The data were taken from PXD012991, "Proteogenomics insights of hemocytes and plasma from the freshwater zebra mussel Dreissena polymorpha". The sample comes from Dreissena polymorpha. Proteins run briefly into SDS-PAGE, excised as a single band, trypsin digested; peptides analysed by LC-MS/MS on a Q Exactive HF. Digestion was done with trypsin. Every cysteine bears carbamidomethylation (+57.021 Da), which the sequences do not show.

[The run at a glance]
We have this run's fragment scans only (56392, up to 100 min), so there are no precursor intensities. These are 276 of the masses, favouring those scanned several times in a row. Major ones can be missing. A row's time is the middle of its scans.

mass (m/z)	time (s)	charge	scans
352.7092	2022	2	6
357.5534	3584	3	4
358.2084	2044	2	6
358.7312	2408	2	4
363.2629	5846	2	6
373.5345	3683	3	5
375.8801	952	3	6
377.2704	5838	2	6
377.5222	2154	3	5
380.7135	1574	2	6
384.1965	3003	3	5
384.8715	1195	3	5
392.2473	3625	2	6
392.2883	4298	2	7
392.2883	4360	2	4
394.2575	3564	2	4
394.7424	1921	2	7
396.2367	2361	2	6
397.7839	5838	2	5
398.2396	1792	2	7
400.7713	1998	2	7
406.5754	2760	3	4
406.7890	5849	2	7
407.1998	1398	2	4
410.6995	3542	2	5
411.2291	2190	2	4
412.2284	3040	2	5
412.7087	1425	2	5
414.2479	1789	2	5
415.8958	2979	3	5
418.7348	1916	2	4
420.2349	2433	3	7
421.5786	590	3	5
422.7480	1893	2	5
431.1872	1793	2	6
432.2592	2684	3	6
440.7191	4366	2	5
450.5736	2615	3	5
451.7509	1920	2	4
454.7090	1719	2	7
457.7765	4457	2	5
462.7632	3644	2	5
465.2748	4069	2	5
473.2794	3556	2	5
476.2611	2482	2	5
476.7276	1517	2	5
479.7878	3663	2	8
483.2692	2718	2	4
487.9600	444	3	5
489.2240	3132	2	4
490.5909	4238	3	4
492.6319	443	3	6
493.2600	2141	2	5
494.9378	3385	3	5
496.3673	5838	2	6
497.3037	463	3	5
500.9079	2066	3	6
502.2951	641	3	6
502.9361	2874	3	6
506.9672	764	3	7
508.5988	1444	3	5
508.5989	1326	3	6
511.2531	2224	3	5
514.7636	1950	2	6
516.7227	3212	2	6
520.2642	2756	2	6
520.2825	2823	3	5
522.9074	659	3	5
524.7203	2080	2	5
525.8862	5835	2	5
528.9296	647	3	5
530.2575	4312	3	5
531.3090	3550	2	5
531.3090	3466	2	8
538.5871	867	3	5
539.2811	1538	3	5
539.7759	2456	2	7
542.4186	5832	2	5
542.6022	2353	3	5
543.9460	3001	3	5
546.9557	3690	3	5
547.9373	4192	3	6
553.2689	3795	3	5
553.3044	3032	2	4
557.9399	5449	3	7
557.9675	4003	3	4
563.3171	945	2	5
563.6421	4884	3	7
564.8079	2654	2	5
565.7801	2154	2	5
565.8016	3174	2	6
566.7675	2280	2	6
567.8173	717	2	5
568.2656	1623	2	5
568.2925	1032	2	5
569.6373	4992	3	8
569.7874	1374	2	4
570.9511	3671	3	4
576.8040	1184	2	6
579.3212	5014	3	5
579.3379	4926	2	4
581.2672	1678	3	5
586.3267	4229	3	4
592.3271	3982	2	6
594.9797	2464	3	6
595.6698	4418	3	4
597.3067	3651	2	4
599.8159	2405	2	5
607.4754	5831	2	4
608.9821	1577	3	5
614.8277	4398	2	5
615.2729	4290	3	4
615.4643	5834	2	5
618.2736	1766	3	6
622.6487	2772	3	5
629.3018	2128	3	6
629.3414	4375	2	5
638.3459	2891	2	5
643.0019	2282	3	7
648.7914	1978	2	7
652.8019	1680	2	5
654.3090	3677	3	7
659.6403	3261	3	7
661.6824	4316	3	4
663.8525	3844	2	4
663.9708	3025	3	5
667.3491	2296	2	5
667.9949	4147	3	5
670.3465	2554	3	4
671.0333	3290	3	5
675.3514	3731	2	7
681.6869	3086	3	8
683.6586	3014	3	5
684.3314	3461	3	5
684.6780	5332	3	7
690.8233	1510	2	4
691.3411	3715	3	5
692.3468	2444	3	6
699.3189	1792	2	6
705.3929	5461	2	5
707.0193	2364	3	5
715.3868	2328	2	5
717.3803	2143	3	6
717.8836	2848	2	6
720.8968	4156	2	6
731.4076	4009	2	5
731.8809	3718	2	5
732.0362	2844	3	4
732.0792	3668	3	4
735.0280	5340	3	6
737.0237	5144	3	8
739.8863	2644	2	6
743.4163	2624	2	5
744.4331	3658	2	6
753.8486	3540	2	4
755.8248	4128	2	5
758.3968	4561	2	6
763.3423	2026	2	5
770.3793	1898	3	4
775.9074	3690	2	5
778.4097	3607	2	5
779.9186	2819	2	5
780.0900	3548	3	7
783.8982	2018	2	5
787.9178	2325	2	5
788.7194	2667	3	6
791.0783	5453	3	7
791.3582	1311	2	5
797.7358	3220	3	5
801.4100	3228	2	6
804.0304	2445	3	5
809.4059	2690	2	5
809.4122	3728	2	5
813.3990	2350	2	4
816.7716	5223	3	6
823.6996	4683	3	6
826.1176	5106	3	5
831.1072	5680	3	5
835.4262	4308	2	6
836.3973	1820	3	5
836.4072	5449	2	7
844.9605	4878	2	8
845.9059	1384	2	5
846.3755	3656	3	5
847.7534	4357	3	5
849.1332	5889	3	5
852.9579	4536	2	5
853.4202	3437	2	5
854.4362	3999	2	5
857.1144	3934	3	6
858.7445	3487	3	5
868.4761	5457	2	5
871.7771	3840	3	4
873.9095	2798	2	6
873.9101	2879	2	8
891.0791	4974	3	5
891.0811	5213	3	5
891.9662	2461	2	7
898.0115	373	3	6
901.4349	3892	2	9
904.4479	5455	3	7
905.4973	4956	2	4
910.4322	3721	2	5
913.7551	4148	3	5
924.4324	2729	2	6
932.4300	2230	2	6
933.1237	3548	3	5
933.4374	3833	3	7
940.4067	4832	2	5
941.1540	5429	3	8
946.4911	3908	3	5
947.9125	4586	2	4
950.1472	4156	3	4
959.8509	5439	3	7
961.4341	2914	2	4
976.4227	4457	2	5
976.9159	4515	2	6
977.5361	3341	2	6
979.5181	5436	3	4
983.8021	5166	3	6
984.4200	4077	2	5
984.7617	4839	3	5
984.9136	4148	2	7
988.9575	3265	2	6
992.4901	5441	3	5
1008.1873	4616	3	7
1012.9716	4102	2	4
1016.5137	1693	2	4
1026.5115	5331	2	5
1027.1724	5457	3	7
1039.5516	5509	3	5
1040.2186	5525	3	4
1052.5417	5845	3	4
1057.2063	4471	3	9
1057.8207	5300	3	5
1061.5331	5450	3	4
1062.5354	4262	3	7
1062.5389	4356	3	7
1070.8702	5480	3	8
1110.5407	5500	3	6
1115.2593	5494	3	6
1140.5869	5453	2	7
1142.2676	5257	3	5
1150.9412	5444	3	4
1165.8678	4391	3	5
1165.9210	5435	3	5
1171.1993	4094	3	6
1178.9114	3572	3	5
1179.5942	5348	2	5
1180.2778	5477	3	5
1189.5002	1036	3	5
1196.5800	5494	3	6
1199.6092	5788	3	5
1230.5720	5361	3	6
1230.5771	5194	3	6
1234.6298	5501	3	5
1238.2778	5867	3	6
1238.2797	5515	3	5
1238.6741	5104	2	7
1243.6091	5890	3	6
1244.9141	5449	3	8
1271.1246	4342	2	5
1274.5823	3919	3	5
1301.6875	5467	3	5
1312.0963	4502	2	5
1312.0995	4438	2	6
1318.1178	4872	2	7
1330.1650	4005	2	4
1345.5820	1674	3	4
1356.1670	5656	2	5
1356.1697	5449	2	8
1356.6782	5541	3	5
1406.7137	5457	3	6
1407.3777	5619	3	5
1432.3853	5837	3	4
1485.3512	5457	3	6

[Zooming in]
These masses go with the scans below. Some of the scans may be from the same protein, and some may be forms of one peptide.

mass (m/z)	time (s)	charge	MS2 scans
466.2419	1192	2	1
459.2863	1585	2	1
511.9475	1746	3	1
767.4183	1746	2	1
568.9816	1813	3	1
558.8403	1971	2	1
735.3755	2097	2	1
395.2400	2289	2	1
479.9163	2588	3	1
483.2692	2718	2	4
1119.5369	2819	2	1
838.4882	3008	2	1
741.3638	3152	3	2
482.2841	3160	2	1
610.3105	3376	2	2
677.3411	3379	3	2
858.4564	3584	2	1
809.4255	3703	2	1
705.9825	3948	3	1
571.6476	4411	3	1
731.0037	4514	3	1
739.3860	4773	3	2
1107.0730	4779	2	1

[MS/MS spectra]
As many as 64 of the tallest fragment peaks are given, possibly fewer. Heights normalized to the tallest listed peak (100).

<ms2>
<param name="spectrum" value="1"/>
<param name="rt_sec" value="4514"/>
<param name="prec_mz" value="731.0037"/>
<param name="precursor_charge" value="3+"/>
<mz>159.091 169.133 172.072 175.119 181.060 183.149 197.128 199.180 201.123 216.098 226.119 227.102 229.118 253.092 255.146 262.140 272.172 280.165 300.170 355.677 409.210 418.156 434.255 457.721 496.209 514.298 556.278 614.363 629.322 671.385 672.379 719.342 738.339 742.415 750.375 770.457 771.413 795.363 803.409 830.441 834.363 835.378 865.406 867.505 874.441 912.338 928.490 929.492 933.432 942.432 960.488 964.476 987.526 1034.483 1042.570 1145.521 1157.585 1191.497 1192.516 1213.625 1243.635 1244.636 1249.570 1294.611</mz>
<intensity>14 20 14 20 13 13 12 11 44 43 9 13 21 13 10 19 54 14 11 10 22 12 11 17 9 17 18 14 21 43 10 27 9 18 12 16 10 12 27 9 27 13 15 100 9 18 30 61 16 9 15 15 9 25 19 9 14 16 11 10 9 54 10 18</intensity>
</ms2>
Matched peaks: 834.363 = y6 | 719.342 = y5 | 1034.483 = y8 | 409.210 = y3 | 262.140 = y2 | 556.278 = y4 | 933.432 = y7 | 253.092 = b2 | 795.363 = b7 | 1249.570 = y10 | 942.432 = b8 | 738.339 = b6 | 1145.521 = y9-NH3 | 496.209 = b4
Potential peptides:
1. HDKDELGFSQTVDYFFDK, 0.99
Source protein: glutamate dehydrogenase [NAD(P)(+)] (DPMN_024306, A0A9D4LPJ0)
Looks chimeric with: SQSDIWIDLEPR (2+), giving 175.119 = y1 | 216.098 = b2 | 272.172 = y2 | 418.156 = b4 | 514.298 = y4 | 629.322 = y5 | 928.490 = y7 | 1243.635 = y10

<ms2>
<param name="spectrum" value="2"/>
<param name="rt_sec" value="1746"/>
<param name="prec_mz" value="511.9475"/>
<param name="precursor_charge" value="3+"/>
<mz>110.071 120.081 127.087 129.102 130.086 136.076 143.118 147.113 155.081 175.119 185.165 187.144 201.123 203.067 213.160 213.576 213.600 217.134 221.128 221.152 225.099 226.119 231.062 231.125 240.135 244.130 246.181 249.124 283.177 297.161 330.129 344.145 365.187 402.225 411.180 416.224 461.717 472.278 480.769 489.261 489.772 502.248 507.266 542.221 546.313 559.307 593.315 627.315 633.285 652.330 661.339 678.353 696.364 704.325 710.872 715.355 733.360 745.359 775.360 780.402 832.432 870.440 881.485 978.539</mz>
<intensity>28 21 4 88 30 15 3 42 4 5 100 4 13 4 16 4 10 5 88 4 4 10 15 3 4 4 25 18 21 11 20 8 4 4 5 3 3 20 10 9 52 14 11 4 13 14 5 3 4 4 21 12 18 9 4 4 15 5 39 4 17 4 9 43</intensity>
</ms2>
Matched peaks: 185.165 = a2 | 129.102 = y1-H2O | 489.772 = y9++ | 978.539 = y9 | 147.113 = y1 | 130.086 = y1-NH3 | 110.071 = immonium H | 246.181 = y2 | 283.177 = int. PGK | 661.339 = y12++ | 330.129 = int. VDD | 472.278 = y4 | 696.364 = y6 | 213.160 = b2 | 231.062 = int. DD | 559.307 = y5 | 546.313 = y10++ | 678.353 = y6-H2O | 507.266 = int. PGKHS | 480.769 = y9-H2O++ | 881.485 = y8 | 344.145 = int. DDL | 203.067 = int. DD-CO | 225.099 = int. HS | 710.872 = y13++ | 155.081 = int. PG | 127.087 = int. PG-CO | 652.330 = y12-H2O++
Potential peptides:
1. LVDDLPGKHSPEVK, 0.99
Source protein: glutamate dehydrogenase [NAD(P)(+)] (DPMN_024306, A0A9D4LPJ0)

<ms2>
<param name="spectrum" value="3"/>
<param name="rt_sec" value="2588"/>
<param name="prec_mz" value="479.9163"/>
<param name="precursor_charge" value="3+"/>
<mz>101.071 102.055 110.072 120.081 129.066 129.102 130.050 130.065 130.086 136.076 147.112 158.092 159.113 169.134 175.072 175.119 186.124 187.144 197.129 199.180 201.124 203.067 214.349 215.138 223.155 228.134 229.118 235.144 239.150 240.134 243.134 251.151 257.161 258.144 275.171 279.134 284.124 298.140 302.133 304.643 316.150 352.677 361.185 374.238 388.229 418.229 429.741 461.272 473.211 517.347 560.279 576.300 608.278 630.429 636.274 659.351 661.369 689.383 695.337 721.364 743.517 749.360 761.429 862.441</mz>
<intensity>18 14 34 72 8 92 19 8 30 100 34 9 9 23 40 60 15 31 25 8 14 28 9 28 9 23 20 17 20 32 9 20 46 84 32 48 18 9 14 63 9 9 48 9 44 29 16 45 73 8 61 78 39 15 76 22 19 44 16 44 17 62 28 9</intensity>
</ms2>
Matched peaks: 136.076 = immonium Y | 129.102 = y1-H2O | 258.144 = y2-NH3 | 576.300 = y5 | 636.274 = b5 | 473.211 = b4 | 749.360 = b6 | 257.161 = y2-H2O | 461.272 = y4 | 721.364 = a6 | 689.383 = y6 | 175.072 = a2 | 608.278 = a5 | 147.112 = y1 | 275.171 = y2 | 130.086 = y1-NH3 | 203.067 = b2 | 101.071 = immonium Q | 284.124 = int. DSV-H2O | 302.133 = int. DSV | 298.140 = int. LDS-H2O | 862.441 = b7 | 374.238 = y3 | 316.150 = int. LDS
Potential peptides:
1. DSNRYLLDSVQK, 0.99
Source protein: glutamate dehydrogenase [NAD(P)(+)] (DPMN_024306, A0A9D4LPJ0)

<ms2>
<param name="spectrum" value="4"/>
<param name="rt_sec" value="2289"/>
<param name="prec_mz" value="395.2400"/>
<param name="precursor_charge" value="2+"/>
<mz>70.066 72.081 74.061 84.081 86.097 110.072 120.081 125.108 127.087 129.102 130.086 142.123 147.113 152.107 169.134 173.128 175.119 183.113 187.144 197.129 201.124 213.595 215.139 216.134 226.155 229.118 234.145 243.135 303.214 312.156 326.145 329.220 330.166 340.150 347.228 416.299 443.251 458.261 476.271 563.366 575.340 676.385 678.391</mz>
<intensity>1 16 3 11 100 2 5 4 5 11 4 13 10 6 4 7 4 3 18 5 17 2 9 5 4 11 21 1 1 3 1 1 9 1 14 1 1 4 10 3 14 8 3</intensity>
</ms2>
Matched peaks: 86.097 = immonium L/I | 234.145 = y2 | 187.144 = a2 | 201.124 = int. TV | 72.081 = immonium V | 575.340 = y5 | 347.228 = y3 | 129.102 = y1-H2O | 229.118 = int. VE | 84.081 = immonium K-NH3 | 147.113 = y1 | 476.271 = y4 | 215.139 = b2 | 330.166 = int. TVE | 676.385 = y6 | 173.128 = int. TV-CO | 197.129 = b2-H2O | 216.134 = y2-H2O | 130.086 = y1-NH3 | 458.261 = y4-H2O | 183.113 = int. TV-H2O | 74.061 = immonium T | 312.156 = int. TVE-H2O | 443.251 = b4 | 329.220 = y3-H2O | 243.135 = int. EL
Potential peptides:
1. LTVELSK, 0.99
Source protein: glutamate dehydrogenase [NAD(P)(+)] (DPMN_024306, A0A9D4LPJ0)

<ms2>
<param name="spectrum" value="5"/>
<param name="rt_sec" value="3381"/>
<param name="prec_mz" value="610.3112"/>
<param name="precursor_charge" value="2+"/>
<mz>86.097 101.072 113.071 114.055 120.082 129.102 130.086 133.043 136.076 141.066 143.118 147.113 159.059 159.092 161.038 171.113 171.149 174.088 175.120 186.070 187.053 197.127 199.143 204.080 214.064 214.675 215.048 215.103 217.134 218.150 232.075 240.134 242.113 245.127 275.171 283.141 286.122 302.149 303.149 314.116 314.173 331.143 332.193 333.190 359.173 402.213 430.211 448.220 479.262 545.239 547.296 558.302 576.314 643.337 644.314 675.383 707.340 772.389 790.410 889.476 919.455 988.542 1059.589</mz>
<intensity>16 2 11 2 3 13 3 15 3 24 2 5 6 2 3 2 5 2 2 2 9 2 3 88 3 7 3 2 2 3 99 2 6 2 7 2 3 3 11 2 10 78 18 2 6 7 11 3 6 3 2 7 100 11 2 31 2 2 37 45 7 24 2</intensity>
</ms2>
Matched peaks: 576.314 = y6 | 232.075 = b2 | 204.080 = a2 | 331.143 = b3 | 889.476 = y9 | 790.410 = y8 | 675.383 = y7 | 988.542 = y10 | 332.193 = y4 | 133.043 = a1 | 129.102 = y1-H2O | 303.149 = a3 | 430.211 = b4 | 314.173 = int. VVD | 402.213 = a4 | 275.171 = y3 | 479.262 = y5 | 359.173 = int. PFGG | 171.149 = int. VV-CO | 147.113 = y1 | 302.149 = int. PFG | 545.239 = b5 | 214.064 = b2-H2O | 218.150 = y2 | 199.143 = int. VV | 120.082 = immonium F | 130.086 = y1-NH3 | 215.103 = int. VD | 217.134 = int. PF-CO | 1059.589 = y11 | 245.127 = int. PF | 143.118 = int. AV-CO | 197.127 = int. VP | 171.113 = int. AV
Potential peptides:
1. CAVVDVPFGGAK, 0.99
Source protein: glutamate dehydrogenase [NAD(P)(+)] (DPMN_024306, A0A9D4LPJ0)

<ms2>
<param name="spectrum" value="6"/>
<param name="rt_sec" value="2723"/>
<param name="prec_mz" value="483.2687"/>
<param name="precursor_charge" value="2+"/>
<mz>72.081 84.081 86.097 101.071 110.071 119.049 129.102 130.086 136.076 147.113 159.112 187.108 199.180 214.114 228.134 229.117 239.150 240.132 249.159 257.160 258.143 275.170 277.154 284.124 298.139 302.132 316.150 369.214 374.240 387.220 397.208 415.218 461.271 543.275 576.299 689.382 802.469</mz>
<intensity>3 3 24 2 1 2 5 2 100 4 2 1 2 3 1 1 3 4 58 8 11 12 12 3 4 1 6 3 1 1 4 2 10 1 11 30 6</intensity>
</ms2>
Relative to scan 3, this peptide measures about 472.20 Da lighter. The peaks in common include scan 3's y1, y2, y3, y4, y5 and y6. Moved by the same mass: that scan's b6 to 277.154 (b2 here).
Matched peaks: 136.076 = immonium Y | 249.159 = a2 | 689.382 = y6 | 86.097 = immonium L/I | 275.170 = y2 | 277.154 = b2 | 258.143 = y2-NH3 | 576.299 = y5 | 461.271 = y4 | 257.160 = y2-H2O | 802.469 = y7 | 316.150 = int. LDS | 129.102 = y1-H2O | 147.113 = y1 | 298.139 = int. LDS-H2O | 72.081 = immonium V | 84.081 = immonium K-NH3 | 284.124 = int. DSV-H2O | 415.218 = int. LDSV | 101.071 = immonium Q | 159.112 = int. SV-CO | 130.086 = y1-NH3 | 229.117 = int. LD | 228.134 = int. VQ | 374.240 = y3 | 302.132 = int. DSV | 187.108 = int. SV
Potential peptides:
1. YLLDSVQK, 0.99
Source protein: glutamate dehydrogenase [NAD(P)(+)] (DPMN_024306, A0A9D4LPJ0)

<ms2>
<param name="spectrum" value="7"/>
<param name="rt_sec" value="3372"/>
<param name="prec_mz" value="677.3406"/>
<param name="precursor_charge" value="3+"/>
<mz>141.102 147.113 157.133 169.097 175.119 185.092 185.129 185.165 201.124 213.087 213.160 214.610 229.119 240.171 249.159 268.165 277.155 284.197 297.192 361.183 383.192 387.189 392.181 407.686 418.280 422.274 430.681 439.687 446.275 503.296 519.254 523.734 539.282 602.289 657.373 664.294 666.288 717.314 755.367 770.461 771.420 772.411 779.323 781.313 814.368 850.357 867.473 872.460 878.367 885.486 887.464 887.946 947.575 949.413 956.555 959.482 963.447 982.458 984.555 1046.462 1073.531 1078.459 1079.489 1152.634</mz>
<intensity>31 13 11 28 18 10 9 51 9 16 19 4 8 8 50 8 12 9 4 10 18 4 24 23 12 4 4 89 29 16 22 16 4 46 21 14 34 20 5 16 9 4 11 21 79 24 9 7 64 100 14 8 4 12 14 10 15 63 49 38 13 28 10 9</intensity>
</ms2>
Matched peaks: 885.486 = b9 | 439.687 = y8++ | 814.368 = y8-CH4SO | 878.367 = y8 | 982.458 = y10-CH4SO | 984.555 = b10 | 602.289 = y6-CH4SO | 1046.462 = y10 | 666.288 = y6 | 446.275 = b4 | 169.097 = b2-NH3 | 407.686 = y8-CH4SO++ | 519.254 = y5 | 781.313 = y7 | 657.373 = b7 | 717.314 = y7-CH4SO | 383.192 = int. PGID | 175.119 = y1 | 770.461 = b8 | 213.087 = int. PD | 523.734 = y10++ | 503.296 = b5 | 956.555 = a10 | 949.413 = y9 | 418.280 = a4 | 185.092 = int. PD-CO | 361.183 = y3 | 1152.634 = b12 | 867.473 = b9-H2O | 201.124 = int. ID-CO | 268.165 = int. IGP | 229.119 = int. ID | 755.367 = y15-H2O++ | 430.681 = y8-H2O++
Potential peptides:
1. KGFIGPGIDVPAPDM[Oxidation]GTGER, 0.99
Source protein: glutamate dehydrogenase [NAD(P)(+)] (DPMN_024306, A0A9D4LPJ0)

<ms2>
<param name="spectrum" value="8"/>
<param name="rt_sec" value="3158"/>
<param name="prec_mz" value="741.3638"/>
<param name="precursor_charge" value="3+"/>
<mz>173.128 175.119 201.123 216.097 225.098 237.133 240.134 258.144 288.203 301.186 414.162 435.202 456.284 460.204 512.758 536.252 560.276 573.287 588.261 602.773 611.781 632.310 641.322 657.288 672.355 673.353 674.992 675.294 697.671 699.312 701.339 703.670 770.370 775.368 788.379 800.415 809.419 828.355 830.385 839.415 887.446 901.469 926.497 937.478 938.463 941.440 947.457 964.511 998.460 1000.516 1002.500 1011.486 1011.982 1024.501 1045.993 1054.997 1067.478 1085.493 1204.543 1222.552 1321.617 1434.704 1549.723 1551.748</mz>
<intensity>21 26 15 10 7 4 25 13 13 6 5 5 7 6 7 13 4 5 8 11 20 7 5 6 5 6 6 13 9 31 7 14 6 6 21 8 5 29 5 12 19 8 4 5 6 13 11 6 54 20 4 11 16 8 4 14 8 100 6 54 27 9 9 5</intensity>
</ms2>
Matched peaks: 1085.493 = y9 | 1222.552 = y10 | 998.460 = y8 | 699.312 = y5 | 828.355 = y6 | 1321.617 = y11 | 175.119 = y1 | 240.134 = b3-H2O | 788.379 = b8 | 173.128 = a2 | 611.781 = y10++ | 1011.982 = y18++ isotope | 201.123 = b2 | 1054.997 = y19++ | 703.670 = y19+++ | 258.144 = b3 | 941.440 = y7 | 536.252 = y4 | 839.415 = y14++ | 1011.486 = y18++ | 947.457 = y16++ | 602.773 = y10-H2O++ | 216.097 = int. SGA | 1549.723 = y13 | 1434.704 = y12 | 1067.478 = y9-H2O | 901.469 = b9 | 456.284 = int. KDIV | 225.098 = int. HS | 673.353 = b7 | 775.368 = y13++ | 1204.543 = y10-H2O | 770.370 = b8-H2O | 460.204 = int. SEKD | 641.322 = b13++ | 435.202 = y3 | 1045.993 = y19-H2O++ | 237.133 = int. VH
Potential peptides:
1. ISGASEKDIVHSGLEYTMER, 0.99
Source protein: glutamate dehydrogenase [NAD(P)(+)] (DPMN_024306, A0A9D4LPJ0)

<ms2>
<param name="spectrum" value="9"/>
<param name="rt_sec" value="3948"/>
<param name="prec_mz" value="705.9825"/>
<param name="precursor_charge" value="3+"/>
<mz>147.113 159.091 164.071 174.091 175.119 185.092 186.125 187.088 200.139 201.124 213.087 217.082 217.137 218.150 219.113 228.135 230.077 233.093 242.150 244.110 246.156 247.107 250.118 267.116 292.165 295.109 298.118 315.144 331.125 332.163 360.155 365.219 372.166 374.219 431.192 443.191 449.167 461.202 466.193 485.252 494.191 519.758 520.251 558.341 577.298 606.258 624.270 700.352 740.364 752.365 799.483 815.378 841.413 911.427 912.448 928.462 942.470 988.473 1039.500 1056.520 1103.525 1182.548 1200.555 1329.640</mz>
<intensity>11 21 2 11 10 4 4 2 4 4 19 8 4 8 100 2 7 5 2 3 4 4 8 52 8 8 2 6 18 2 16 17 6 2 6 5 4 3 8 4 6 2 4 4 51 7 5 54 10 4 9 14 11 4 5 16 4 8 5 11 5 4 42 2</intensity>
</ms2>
Matched peaks: 267.116 = a2 | 577.298 = y5 | 1200.555 = y10 | 331.125 = int. TDN | 365.219 = y3 | 360.155 = int. PDF | 147.113 = y1 | 841.413 = y7 | 740.364 = y6 | 218.150 = y2 | 295.109 = b2 | 988.473 = y8 | 494.191 = int. TDNY | 431.192 = int. PDFA | 624.270 = int. PDFTY | 1103.525 = y9 | 1182.548 = y10-H2O | 201.124 = y2-NH3 | 200.139 = y2-H2O | 911.427 = y15++ | 461.202 = int. PDFT
Potential peptides:
1. YMTDNYKPDFTYPDFAK, 0.99
Source protein: alpha-L-fucosidase (DPMN_005268, A0A9D4MPY1)

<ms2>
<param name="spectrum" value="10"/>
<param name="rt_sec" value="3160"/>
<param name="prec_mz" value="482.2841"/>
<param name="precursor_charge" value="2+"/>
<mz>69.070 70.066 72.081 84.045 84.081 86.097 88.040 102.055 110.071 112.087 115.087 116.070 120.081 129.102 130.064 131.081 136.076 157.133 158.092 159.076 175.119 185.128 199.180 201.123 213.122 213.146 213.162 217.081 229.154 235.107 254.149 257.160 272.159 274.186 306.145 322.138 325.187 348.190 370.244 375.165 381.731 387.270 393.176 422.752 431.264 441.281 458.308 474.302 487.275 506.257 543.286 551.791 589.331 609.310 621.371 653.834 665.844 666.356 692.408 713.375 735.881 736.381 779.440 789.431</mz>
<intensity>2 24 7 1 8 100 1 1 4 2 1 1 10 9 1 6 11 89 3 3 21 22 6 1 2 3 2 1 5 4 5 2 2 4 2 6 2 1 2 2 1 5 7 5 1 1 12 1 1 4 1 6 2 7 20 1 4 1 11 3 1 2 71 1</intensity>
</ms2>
Matched peaks: 86.097 = immonium L/I | 157.133 = a2 | 779.440 = y7 | 185.128 = b2 | 175.119 = y1 | 621.371 = y5 | 458.308 = y4 | 692.408 = y6 | 136.076 = immonium Y | 72.081 = immonium V | 393.176 = int. SAYA | 131.081 = int. SA-CO | 322.138 = int. SAY | 387.270 = y3 | 254.149 = b3-H2O | 506.257 = b5 | 274.186 = y2 | 235.107 = int. AY | 159.076 = int. SA | 158.092 = y1-NH3 | 257.160 = y2-NH3 | 325.187 = b4-H2O | 272.159 = b3 | 112.087 = immonium R-NH3 | 213.162 = int. LV | 370.244 = y3-NH3 | 306.145 = int. AYA | 201.123 = int. IS | 348.190 = int. YAL | 441.281 = y4-NH3
Potential peptides:
1. AISAYALVR, 0.99
Source protein: Alpha-macroglobulin receptor-binding domain-containing protein (DPMN_108714, A0A9D4K9B6)

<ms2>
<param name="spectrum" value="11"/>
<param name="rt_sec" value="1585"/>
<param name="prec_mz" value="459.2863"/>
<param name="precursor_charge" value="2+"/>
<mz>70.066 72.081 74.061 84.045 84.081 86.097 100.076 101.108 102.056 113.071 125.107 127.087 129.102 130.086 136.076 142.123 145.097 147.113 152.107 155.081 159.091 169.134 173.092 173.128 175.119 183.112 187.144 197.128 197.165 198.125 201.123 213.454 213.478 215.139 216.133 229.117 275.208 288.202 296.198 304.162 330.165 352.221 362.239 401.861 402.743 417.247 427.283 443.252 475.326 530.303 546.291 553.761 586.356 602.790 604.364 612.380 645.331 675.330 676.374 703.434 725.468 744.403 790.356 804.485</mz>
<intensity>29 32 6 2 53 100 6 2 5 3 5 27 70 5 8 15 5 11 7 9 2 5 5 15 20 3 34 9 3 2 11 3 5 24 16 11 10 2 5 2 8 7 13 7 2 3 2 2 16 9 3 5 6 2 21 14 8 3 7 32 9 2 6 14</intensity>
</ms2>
Relative to scan 4, this peptide measures about 128.09 Da heavier. Recurring here: that scan's b2, b4 and y1. Moved by the same mass: scan 4's y2 to 362.239 (y3 here), y3 to 475.326 (y4 here), y4 to 604.364 (y5 here), y5 to 703.434 (y6 here), y6 to 804.485 (y7 here).
Matched peaks: 86.097 = immonium L/I | 129.102 = y1-H2O | 84.081 = immonium K-NH3 | 187.144 = a2 | 72.081 = immonium V | 703.434 = y6 | 215.139 = b2 | 604.364 = y5 | 216.133 = int. SK | 475.326 = y4 | 173.128 = int. TV-CO | 804.485 = y7 | 362.239 = y3 | 147.113 = y1 | 229.117 = int. VE | 201.123 = int. TV | 275.208 = y2 | 197.128 = b2-H2O | 330.165 = int. TVE | 352.221 = y6++ | 586.356 = y5-H2O | 74.061 = immonium T | 102.056 = immonium E | 296.198 = b3-H2O | 130.086 = y1-NH3 | 183.112 = int. TV-H2O | 402.743 = y7++ | 198.125 = int. SK-H2O | 101.108 = immonium K | 443.252 = b4 | 84.045 = immonium E-H2O
Potential peptides:
1. LTVELSKK, 0.99
Source protein: glutamate dehydrogenase [NAD(P)(+)] (DPMN_024306, A0A9D4LPJ0)

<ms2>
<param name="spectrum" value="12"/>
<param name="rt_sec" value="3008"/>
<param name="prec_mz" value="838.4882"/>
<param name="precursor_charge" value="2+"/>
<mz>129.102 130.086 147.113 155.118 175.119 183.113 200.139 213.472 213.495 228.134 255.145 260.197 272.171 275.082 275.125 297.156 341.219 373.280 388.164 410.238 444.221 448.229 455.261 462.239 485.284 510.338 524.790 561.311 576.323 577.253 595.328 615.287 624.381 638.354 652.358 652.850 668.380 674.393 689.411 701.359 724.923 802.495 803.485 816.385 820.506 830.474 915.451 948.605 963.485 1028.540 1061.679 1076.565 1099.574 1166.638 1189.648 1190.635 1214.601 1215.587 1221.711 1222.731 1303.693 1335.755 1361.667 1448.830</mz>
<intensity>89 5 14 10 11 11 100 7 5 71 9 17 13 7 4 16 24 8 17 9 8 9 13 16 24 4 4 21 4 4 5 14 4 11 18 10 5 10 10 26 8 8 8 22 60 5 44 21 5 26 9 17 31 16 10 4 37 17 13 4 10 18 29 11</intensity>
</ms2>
Matched peaks: 200.139 = a2 | 129.102 = y1-H2O | 228.134 = b2 | 820.506 = y7 | 341.219 = b3 | 561.311 = int. PVNHI | 948.605 = y8 | 652.358 = b11++ | 1335.755 = y11 | 260.197 = y2 | 388.164 = int. LNC | 1166.638 = b10 | 147.113 = y1 | 615.287 = b5 | 1221.711 = y10 | 455.261 = b4 | 1448.830 = y12 | 1303.693 = b11 | 674.393 = int. PVNHII | 1061.679 = y9 | 448.229 = int. PVNH | 724.923 = y12++ | 373.280 = y3 | 803.485 = y7-NH3 | 275.082 = int. NC | 130.086 = y1-NH3 | 668.380 = y11++ | 624.381 = y5 | 510.338 = y4
Potential peptides:
1. NILNCIKPVNHIIK, 0.99
Source protein: glutamate dehydrogenase [NAD(P)(+)] (DPMN_024306, A0A9D4LPJ0)

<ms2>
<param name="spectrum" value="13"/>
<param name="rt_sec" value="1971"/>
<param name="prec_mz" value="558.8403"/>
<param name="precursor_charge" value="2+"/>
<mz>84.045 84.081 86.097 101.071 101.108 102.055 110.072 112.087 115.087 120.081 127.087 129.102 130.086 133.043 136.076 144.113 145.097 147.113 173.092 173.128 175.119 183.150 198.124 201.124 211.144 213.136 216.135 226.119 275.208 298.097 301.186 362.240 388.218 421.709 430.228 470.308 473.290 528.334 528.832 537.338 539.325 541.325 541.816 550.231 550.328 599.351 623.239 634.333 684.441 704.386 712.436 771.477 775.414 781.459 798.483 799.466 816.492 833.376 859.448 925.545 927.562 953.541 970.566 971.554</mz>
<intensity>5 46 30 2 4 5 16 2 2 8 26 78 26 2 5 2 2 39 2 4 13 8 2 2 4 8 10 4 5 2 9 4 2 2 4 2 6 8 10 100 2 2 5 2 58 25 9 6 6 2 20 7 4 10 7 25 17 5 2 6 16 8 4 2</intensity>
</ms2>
Matched peaks: 129.102 = y1-H2O | 550.328 = precursor-NH3++ | 84.081 = immonium K-NH3 | 147.113 = y1 | 86.097 = immonium L/I | 130.086 = y1-NH3 | 599.351 = b5 | 799.466 = b7 | 712.436 = b6 | 781.459 = b7-H2O | 301.186 = y2-NH3 | 953.541 = b8-NH3 | 684.441 = a6 | 102.055 = immonium E | 84.045 = immonium E-H2O | 101.108 = immonium K | 970.566 = b8 | 470.308 = b4 | 112.087 = immonium R-NH3 | 388.218 = y3-NH3
Potential peptides:
1. RLTVELSK[Carbamyl]K, 0.90
Source protein: glutamate dehydrogenase [NAD(P)(+)] (DPMN_024306, A0A9D4LPJ0)

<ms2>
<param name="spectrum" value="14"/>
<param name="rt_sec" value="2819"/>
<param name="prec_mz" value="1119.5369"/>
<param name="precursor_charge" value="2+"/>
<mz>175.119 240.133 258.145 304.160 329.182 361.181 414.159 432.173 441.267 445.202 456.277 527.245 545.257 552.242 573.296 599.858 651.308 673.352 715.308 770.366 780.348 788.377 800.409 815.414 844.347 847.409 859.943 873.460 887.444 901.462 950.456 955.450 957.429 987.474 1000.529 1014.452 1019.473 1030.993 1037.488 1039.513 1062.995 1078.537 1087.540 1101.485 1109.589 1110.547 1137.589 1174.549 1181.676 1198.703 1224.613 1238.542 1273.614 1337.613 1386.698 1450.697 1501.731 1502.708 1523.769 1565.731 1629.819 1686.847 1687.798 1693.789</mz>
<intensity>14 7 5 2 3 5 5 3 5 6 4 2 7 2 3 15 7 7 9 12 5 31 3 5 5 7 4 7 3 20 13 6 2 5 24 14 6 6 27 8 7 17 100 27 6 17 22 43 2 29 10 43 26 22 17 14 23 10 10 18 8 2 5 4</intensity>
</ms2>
Relative to scan 8, the neutral mass is about 15.99 Da heavier. Shared peaks include scan 8's b3, b7, b8, b9 and y1. Moved by the same mass: that scan's y4 to 552.242, y5 to 715.308, y6 to 844.347, y7 to 957.429, y8 to 1014.452.
Matched peaks: 1087.540 = precursor-CH4SO++ | 1238.542 = y10 | 1174.549 = y10-CH4SO | 788.377 = b8 | 1101.485 = y9 | 1037.488 = y9-CH4SO | 1273.614 = y11-CH4SO | 1000.529 = b10 | 1501.731 = y13-CH4SO | 1137.589 = b11 | 1337.613 = y11 | 901.462 = b9 | 1565.731 = y13 | 1386.698 = y12-CH4SO | 175.119 = y1 | 1450.697 = y12 | 1014.452 = y8 | 950.456 = y8-CH4SO | 770.366 = b8-H2O | 1224.613 = b12 | 1523.769 = b15 | 715.308 = y5 | 1629.819 = y14-CH4SO | 673.352 = b7 | 240.133 = b3-H2O | 873.460 = a9 | 545.257 = b6 | 651.308 = y5-CH4SO | 1062.995 = y19++ | 847.409 = y14++ | 1109.589 = a11 | 955.450 = y16++ | 1019.473 = y18++ | 1030.993 = y19-CH4SO++ | 815.414 = y14-CH4SO++ | 844.347 = y6 | 780.348 = y6-CH4SO | 258.145 = b3 | 987.474 = y18-CH4SO++ | 329.182 = b4 | 1686.847 = b16 | 304.160 = y2 | 957.429 = y7 | 552.242 = y4 | 527.245 = b6-H2O
Potential peptides:
1. ISGASEKDIVHSGLEYTM[Oxidation]ER, 0.99
Source protein: glutamate dehydrogenase [NAD(P)(+)] (DPMN_024306, A0A9D4LPJ0)

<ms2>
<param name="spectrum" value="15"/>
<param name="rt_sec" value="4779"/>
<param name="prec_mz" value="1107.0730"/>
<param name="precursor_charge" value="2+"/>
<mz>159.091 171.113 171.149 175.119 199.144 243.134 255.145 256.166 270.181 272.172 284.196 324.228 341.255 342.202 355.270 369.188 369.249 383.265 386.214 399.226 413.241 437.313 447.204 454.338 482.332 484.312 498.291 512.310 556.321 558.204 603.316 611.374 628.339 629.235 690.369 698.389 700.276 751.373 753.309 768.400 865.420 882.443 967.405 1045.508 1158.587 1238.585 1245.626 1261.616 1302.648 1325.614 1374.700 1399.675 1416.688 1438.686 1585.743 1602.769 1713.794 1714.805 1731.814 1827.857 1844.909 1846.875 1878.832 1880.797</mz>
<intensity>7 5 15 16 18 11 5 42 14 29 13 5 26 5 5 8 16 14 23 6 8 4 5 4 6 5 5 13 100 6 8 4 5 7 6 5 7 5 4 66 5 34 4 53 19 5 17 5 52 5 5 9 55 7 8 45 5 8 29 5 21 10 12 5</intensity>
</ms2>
Matched peaks: 556.321 = y5 | 768.400 = y7 | 1416.688 = y13 | 1045.508 = y9 | 1302.648 = y12 | 1602.769 = y14 | 256.166 = b3 | 882.443 = y8 | 272.172 = y2 | 1731.814 = y15 | 341.255 = a4 | 386.214 = y3 | 1844.909 = y16 | 1158.587 = y10 | 199.144 = b2 | 1245.626 = y11 | 369.249 = b4 | 175.119 = y1 | 171.149 = a2 | 383.265 = int. VGIL | 270.181 = int. VGI | 284.196 = int. GIL | 243.134 = int. LE | 1399.675 = y13-NH3 | 1714.805 = y15-H2O isotope | 1585.743 = y14-NH3 | 413.241 = int. GILE | 369.188 = y3-NH3 | 159.091 = immonium W | 482.332 = b5 | 171.113 = int. GI | 751.373 = y7-NH3 | 865.420 = y8-NH3 | 255.145 = y2-NH3 | 1713.794 = y15-H2O | 1827.857 = y16-NH3 | 611.374 = b6 | 454.338 = a5
Potential peptides:
1. VVGILEWNGSIYNPDGINPR, 0.99
Source protein: glutamate dehydrogenase [NAD(P)(+)] (DPMN_024306, A0A9D4LPJ0)

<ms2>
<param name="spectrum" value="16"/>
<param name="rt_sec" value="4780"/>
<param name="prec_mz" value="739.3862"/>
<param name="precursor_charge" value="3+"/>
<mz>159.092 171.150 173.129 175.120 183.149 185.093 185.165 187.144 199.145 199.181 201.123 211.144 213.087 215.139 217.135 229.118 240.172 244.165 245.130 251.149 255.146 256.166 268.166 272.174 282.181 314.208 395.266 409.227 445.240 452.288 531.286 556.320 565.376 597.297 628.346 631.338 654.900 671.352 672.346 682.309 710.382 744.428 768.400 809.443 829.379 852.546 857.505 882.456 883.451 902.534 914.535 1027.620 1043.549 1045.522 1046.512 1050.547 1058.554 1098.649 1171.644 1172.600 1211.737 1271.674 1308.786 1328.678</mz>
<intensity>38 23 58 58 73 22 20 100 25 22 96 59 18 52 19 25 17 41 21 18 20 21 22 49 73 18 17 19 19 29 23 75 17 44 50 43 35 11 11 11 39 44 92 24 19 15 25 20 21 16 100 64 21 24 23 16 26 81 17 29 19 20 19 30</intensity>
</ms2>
Matched peaks: 768.400 = y7 | 556.320 = y5 | 175.120 = y1 | 272.174 = y2 | 159.092 = immonium W | 199.145 = b2 | 1045.522 = y9 | 171.150 = a2 | 256.166 = b3 | 255.146 = y2-NH3 | 882.456 = y8 | 671.352 = y6
Potential peptides:
1. VVGILEWNGSIYNPDGINPR via the M+3 peak, 0.80
2. VVGILEWN[Deamidated]GSIYNPDGINPR via the M+2 peak, 0.10
Deamidation and a 13C precursor both add about 1 Da.
Source protein: glutamate dehydrogenase [NAD(P)(+)] (DPMN_024306, A0A9D4LPJ0)

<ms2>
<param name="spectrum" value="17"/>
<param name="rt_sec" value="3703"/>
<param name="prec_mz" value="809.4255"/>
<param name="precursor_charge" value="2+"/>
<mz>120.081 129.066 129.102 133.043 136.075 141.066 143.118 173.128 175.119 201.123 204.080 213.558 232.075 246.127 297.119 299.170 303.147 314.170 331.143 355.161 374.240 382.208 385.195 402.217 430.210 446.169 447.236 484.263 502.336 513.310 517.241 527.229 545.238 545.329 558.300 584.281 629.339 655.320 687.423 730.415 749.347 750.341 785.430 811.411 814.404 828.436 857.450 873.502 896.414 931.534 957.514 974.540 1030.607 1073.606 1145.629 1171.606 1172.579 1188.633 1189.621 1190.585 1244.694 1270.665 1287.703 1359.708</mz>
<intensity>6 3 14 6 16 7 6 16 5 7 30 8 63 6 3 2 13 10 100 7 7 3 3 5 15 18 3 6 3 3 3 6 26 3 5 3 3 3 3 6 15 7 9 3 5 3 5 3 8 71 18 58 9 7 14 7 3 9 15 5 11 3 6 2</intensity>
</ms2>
Matched peaks: 331.143 = b3 | 232.075 = b2 | 974.540 = y10 | 204.080 = a2 | 545.238 = b5 | 957.514 = y10-NH3 | 430.210 = b4 | 129.102 = y1-H2O | 303.147 = a3 | 314.170 = int. VVD | 1188.633 = y12 | 374.240 = y4 | 1073.606 = y11 | 1171.606 = y12-NH3 | 133.043 = a1 | 527.229 = b5-H2O | 1287.703 = y13 | 120.081 = immonium F | 730.415 = y8 | 402.217 = a4 | 517.241 = a5 | 1270.665 = y13-NH3 | 129.066 = int. GA
Potential peptides:
1. CAVVDVPFGGAK[Carbamyl]AGVK, 0.35
2. something else, 0.65
Source protein: glutamate dehydrogenase [NAD(P)(+)] (DPMN_024306, A0A9D4LPJ0), if the peptide is right

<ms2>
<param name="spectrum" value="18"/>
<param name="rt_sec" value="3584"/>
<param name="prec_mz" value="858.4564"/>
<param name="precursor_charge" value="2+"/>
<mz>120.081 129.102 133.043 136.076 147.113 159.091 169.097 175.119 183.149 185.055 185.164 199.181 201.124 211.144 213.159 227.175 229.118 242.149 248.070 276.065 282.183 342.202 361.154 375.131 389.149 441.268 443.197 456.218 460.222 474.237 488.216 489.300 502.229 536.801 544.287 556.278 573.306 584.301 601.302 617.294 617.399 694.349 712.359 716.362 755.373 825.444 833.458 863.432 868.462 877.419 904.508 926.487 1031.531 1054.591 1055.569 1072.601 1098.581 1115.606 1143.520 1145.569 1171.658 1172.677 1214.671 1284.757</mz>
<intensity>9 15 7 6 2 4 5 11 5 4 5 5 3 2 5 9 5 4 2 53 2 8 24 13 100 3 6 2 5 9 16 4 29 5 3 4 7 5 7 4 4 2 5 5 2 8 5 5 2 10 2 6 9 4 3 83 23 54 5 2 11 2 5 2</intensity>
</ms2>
Matched peaks: no ion series assigned
Potential peptides: unassigned

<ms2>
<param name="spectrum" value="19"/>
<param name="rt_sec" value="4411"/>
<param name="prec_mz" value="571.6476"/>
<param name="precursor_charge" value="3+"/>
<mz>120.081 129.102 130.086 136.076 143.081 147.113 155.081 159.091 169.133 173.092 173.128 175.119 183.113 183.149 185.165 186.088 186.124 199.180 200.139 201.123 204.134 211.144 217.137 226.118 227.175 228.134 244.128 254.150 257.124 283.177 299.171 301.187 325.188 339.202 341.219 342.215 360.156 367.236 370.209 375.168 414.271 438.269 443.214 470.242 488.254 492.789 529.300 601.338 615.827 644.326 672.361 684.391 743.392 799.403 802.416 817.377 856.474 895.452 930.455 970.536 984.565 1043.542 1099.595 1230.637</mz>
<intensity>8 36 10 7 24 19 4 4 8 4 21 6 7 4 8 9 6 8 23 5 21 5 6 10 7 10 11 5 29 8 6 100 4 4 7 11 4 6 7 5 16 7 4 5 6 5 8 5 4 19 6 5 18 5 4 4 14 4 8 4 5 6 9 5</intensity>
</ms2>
Matched peaks: 301.187 = y3 | 129.102 = y1-H2O | 257.124 = b3 | 143.081 = b2 | 200.139 = int. NL-CO | 204.134 = y2 | 147.113 = y1 | 644.326 = y6 | 743.392 = y7 | 414.271 = y4 | 856.474 = y8 | 244.128 = int. N[Deamidated]K | 342.215 = a4 | 130.086 = y1-NH3 | 228.134 = int. NL | 1099.595 = y10 | 186.088 = int. AN | 283.177 = y3-H2O | 529.300 = y5 | 199.180 = int. LL-CO | 370.209 = b4 | 227.175 = int. LL | 341.219 = int. NLL | 672.361 = y12++ | 488.254 = int. LMN[Deamidated]K | 299.171 = int. ANL | 186.124 = y2-H2O | 984.565 = y9 | 211.144 = int. LP | 375.168 = int. MN[Deamidated]K | 492.789 = y9++ | 1230.637 = y11 | 443.214 = int. LVDD | 615.827 = y11++ | 360.156 = int. LMN[Deamidated] | 155.081 = int. PG | 183.149 = int. LP-CO | 970.536 = b9
Potential peptides:
1. AANLLMN[Deamidated]KLVDDLPGK, 0.99
Source protein: glutamate dehydrogenase [NAD(P)(+)] (DPMN_024306, A0A9D4LPJ0)

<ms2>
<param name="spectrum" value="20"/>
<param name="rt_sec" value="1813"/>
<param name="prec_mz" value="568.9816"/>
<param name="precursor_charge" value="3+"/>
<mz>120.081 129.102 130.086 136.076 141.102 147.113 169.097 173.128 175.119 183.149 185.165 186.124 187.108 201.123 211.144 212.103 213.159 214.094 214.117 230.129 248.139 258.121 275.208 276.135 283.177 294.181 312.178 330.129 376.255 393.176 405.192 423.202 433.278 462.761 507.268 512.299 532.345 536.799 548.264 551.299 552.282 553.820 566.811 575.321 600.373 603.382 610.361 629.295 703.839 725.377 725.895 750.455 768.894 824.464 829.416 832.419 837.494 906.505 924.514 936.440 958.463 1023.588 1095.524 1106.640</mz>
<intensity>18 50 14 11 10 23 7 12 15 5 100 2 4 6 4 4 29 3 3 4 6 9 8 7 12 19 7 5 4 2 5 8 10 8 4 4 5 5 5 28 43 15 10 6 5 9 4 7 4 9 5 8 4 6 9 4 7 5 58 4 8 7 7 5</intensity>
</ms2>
Matched peaks: no ion series assigned
Potential peptides: unknown

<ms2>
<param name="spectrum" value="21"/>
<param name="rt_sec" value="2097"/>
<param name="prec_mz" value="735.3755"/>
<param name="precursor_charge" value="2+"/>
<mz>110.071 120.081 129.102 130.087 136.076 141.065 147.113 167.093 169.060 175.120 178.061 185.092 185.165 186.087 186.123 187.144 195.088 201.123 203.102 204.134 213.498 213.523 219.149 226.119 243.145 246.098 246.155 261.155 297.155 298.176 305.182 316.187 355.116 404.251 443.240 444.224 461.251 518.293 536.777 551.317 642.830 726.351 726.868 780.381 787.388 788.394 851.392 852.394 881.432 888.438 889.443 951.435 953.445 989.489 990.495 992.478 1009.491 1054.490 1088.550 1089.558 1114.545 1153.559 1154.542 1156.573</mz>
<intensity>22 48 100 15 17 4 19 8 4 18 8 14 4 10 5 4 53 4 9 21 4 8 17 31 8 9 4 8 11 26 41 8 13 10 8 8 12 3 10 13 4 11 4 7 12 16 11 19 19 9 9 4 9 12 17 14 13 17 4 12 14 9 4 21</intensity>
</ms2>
Matched peaks: 129.102 = y1-H2O | 120.081 = immonium F | 305.182 = y3 | 204.134 = y2 | 1156.573 = y10 | 147.113 = y1 | 881.432 = y8 | 130.087 = y1-NH3 | 992.478 = y9-NH3 | 551.317 = y5 | 1009.491 = y9 | 461.251 = b4 | 297.155 = b3-NH3 | 186.087 = b2 | 404.251 = y4 | 444.224 = b4-NH3 | 443.240 = b4-H2O | 780.381 = y7 | 186.123 = y2-H2O | 726.868 = precursor-NH3++ | 642.830 = y11++ | 169.060 = b2-NH3
Potential peptides:
1. ANKFQTNDFVTGK, 0.99
Source protein: alpha-L-fucosidase (DPMN_005268, A0A9D4MPY1)

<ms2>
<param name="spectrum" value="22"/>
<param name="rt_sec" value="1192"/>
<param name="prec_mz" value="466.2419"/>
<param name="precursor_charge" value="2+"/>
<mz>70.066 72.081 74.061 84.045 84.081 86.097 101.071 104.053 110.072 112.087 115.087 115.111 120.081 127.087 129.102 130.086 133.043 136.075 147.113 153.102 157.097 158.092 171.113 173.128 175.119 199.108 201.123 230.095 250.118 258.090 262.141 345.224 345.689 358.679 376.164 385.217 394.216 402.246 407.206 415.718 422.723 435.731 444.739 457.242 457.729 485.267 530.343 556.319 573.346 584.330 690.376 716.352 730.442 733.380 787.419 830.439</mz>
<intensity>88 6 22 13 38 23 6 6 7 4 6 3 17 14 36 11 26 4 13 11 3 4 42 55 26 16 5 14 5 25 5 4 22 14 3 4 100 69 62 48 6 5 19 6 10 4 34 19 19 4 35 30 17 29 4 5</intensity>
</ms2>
Matched peaks: 70.066 = immonium P | 402.246 = y4 | 407.206 = y7-NH3++ | 415.718 = y7++ | 171.113 = a2 | 716.352 = y6-NH3 | 733.380 = y6 | 175.119 = y1 | 133.043 = immonium C(cam) | 258.090 = int. PC | 86.097 = immonium L/I | 74.061 = a1 | 556.319 = y5-NH3 | 573.346 = y5 | 199.108 = b2 | 358.679 = y6-NH3++ | 230.095 = int. PC-CO | 457.729 = precursor-NH3++ | 457.242 = precursor-H2O++ | 158.092 = y1-NH3 | 385.217 = y4-NH3 | 112.087 = immonium R-NH3 | 345.224 = y3
Potential peptides:
1. TPCK[Carbamyl]GGIR, 0.90
Source protein: glutamate dehydrogenase [NAD(P)(+)] (DPMN_024306, A0A9D4LPJ0)

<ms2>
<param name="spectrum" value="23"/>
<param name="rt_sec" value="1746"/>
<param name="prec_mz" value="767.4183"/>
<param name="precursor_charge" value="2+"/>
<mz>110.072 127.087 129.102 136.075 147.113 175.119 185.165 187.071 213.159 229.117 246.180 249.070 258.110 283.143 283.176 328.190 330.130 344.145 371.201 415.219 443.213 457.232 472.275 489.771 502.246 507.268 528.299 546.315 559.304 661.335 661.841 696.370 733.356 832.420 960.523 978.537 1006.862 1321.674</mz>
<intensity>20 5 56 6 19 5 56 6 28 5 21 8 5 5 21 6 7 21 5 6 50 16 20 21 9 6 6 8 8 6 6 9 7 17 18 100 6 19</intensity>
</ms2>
The same neutral mass as scan 2, in a different charge state and at about the same time. The peaks in common include scan 2's y2, y4, y5, y6, y9, y9++, y10++ and y12++.
Matched peaks: 978.537 = y9 | 129.102 = y1-H2O | 185.165 = a2 | 443.213 = b4 | 213.159 = b2 | 246.180 = y2 | 489.771 = y9++ | 344.145 = int. DDL | 283.176 = int. PGK | 472.275 = y4 | 110.072 = immonium H | 147.113 = y1 | 1321.674 = y12 | 960.523 = y9-H2O | 696.370 = y6 | 559.304 = y5 | 546.315 = y10++ | 330.130 = int. VDD | 507.268 = int. PGKHS | 661.841 = y12++ isotope | 661.335 = y12++ | 328.190 = b3 | 415.219 = a4 | 229.117 = int. DL
Potential peptides:
1. LVDDLPGKHSPEVK, 0.99
Source protein: glutamate dehydrogenase [NAD(P)(+)] (DPMN_024306, A0A9D4LPJ0)

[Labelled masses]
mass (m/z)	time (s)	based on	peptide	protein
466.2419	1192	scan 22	TPCK[Carbamyl]GGIR	glutamate dehydrogenase [NAD(P)(+)] (A0A9D4LPJ0)
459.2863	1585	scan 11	LTVELSKK	glutamate dehydrogenase [NAD(P)(+)] (A0A9D4LPJ0)
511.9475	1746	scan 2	LVDDLPGKHSPEVK	glutamate dehydrogenase [NAD(P)(+)] (A0A9D4LPJ0)
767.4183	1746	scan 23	LVDDLPGKHSPEVK	glutamate dehydrogenase [NAD(P)(+)] (A0A9D4LPJ0)
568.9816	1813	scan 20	no label	-
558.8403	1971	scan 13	RLTVELSK[Carbamyl]K	glutamate dehydrogenase [NAD(P)(+)] (A0A9D4LPJ0)
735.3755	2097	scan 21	ANKFQTNDFVTGK	alpha-L-fucosidase (A0A9D4MPY1)
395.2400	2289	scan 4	LTVELSK	glutamate dehydrogenase [NAD(P)(+)] (A0A9D4LPJ0)
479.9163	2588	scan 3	DSNRYLLDSVQK	glutamate dehydrogenase [NAD(P)(+)] (A0A9D4LPJ0)
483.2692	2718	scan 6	YLLDSVQK	glutamate dehydrogenase [NAD(P)(+)] (A0A9D4LPJ0)
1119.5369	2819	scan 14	ISGASEKDIVHSGLEYTM[Oxidation]ER	glutamate dehydrogenase [NAD(P)(+)] (A0A9D4LPJ0)
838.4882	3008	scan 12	NILNCIKPVNHIIK	glutamate dehydrogenase [NAD(P)(+)] (A0A9D4LPJ0)
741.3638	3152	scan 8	ISGASEKDIVHSGLEYTMER	glutamate dehydrogenase [NAD(P)(+)] (A0A9D4LPJ0)
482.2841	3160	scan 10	AISAYALVR	Alpha-macroglobulin receptor-binding domain-containing protein (A0A9D4K9B6)
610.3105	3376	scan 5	CAVVDVPFGGAK	glutamate dehydrogenase [NAD(P)(+)] (A0A9D4LPJ0)
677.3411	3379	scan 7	KGFIGPGIDVPAPDM[Oxidation]GTGER	glutamate dehydrogenase [NAD(P)(+)] (A0A9D4LPJ0)
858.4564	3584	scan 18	no label	-
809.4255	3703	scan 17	CAVVDVPFGGAK[Carbamyl]AGVK (only a guess)	glutamate dehydrogenase [NAD(P)(+)] (A0A9D4LPJ0), if the peptide is right
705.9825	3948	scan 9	YMTDNYKPDFTYPDFAK	alpha-L-fucosidase (A0A9D4MPY1)
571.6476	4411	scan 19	AANLLMN[Deamidated]KLVDDLPGK	glutamate dehydrogenase [NAD(P)(+)] (A0A9D4LPJ0)
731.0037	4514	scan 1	HDKDELGFSQTVDYFFDK	glutamate dehydrogenase [NAD(P)(+)] (A0A9D4LPJ0)
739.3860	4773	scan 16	VVGILEWNGSIYNPDGINPR via the M+3 peak (uncertain)	glutamate dehydrogenase [NAD(P)(+)] (A0A9D4LPJ0)
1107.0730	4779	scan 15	VVGILEWNGSIYNPDGINPR	glutamate dehydrogenase [NAD(P)(+)] (A0A9D4LPJ0)

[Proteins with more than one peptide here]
- Scans 1, 2, 3, 4, 5, 6, 7, 8, 11, 12, 13, 14, 15, 16, 19, 22 and 23: 14 peptides of glutamate dehydrogenase [NAD(P)(+)] (DPMN_024306, A0A9D4LPJ0). These scans cover residues 44-83, 89-102, 129-136, 157-168, 189-216, 312-331, 446-457 and 482-501 of its 543 residues. Scan 17 may belong here too.
- Scans 9 and 21: 2 peptides of alpha-L-fucosidase (DPMN_005268, A0A9D4MPY1). These scans cover residues 64-80 and 171-183 of its 302 residues.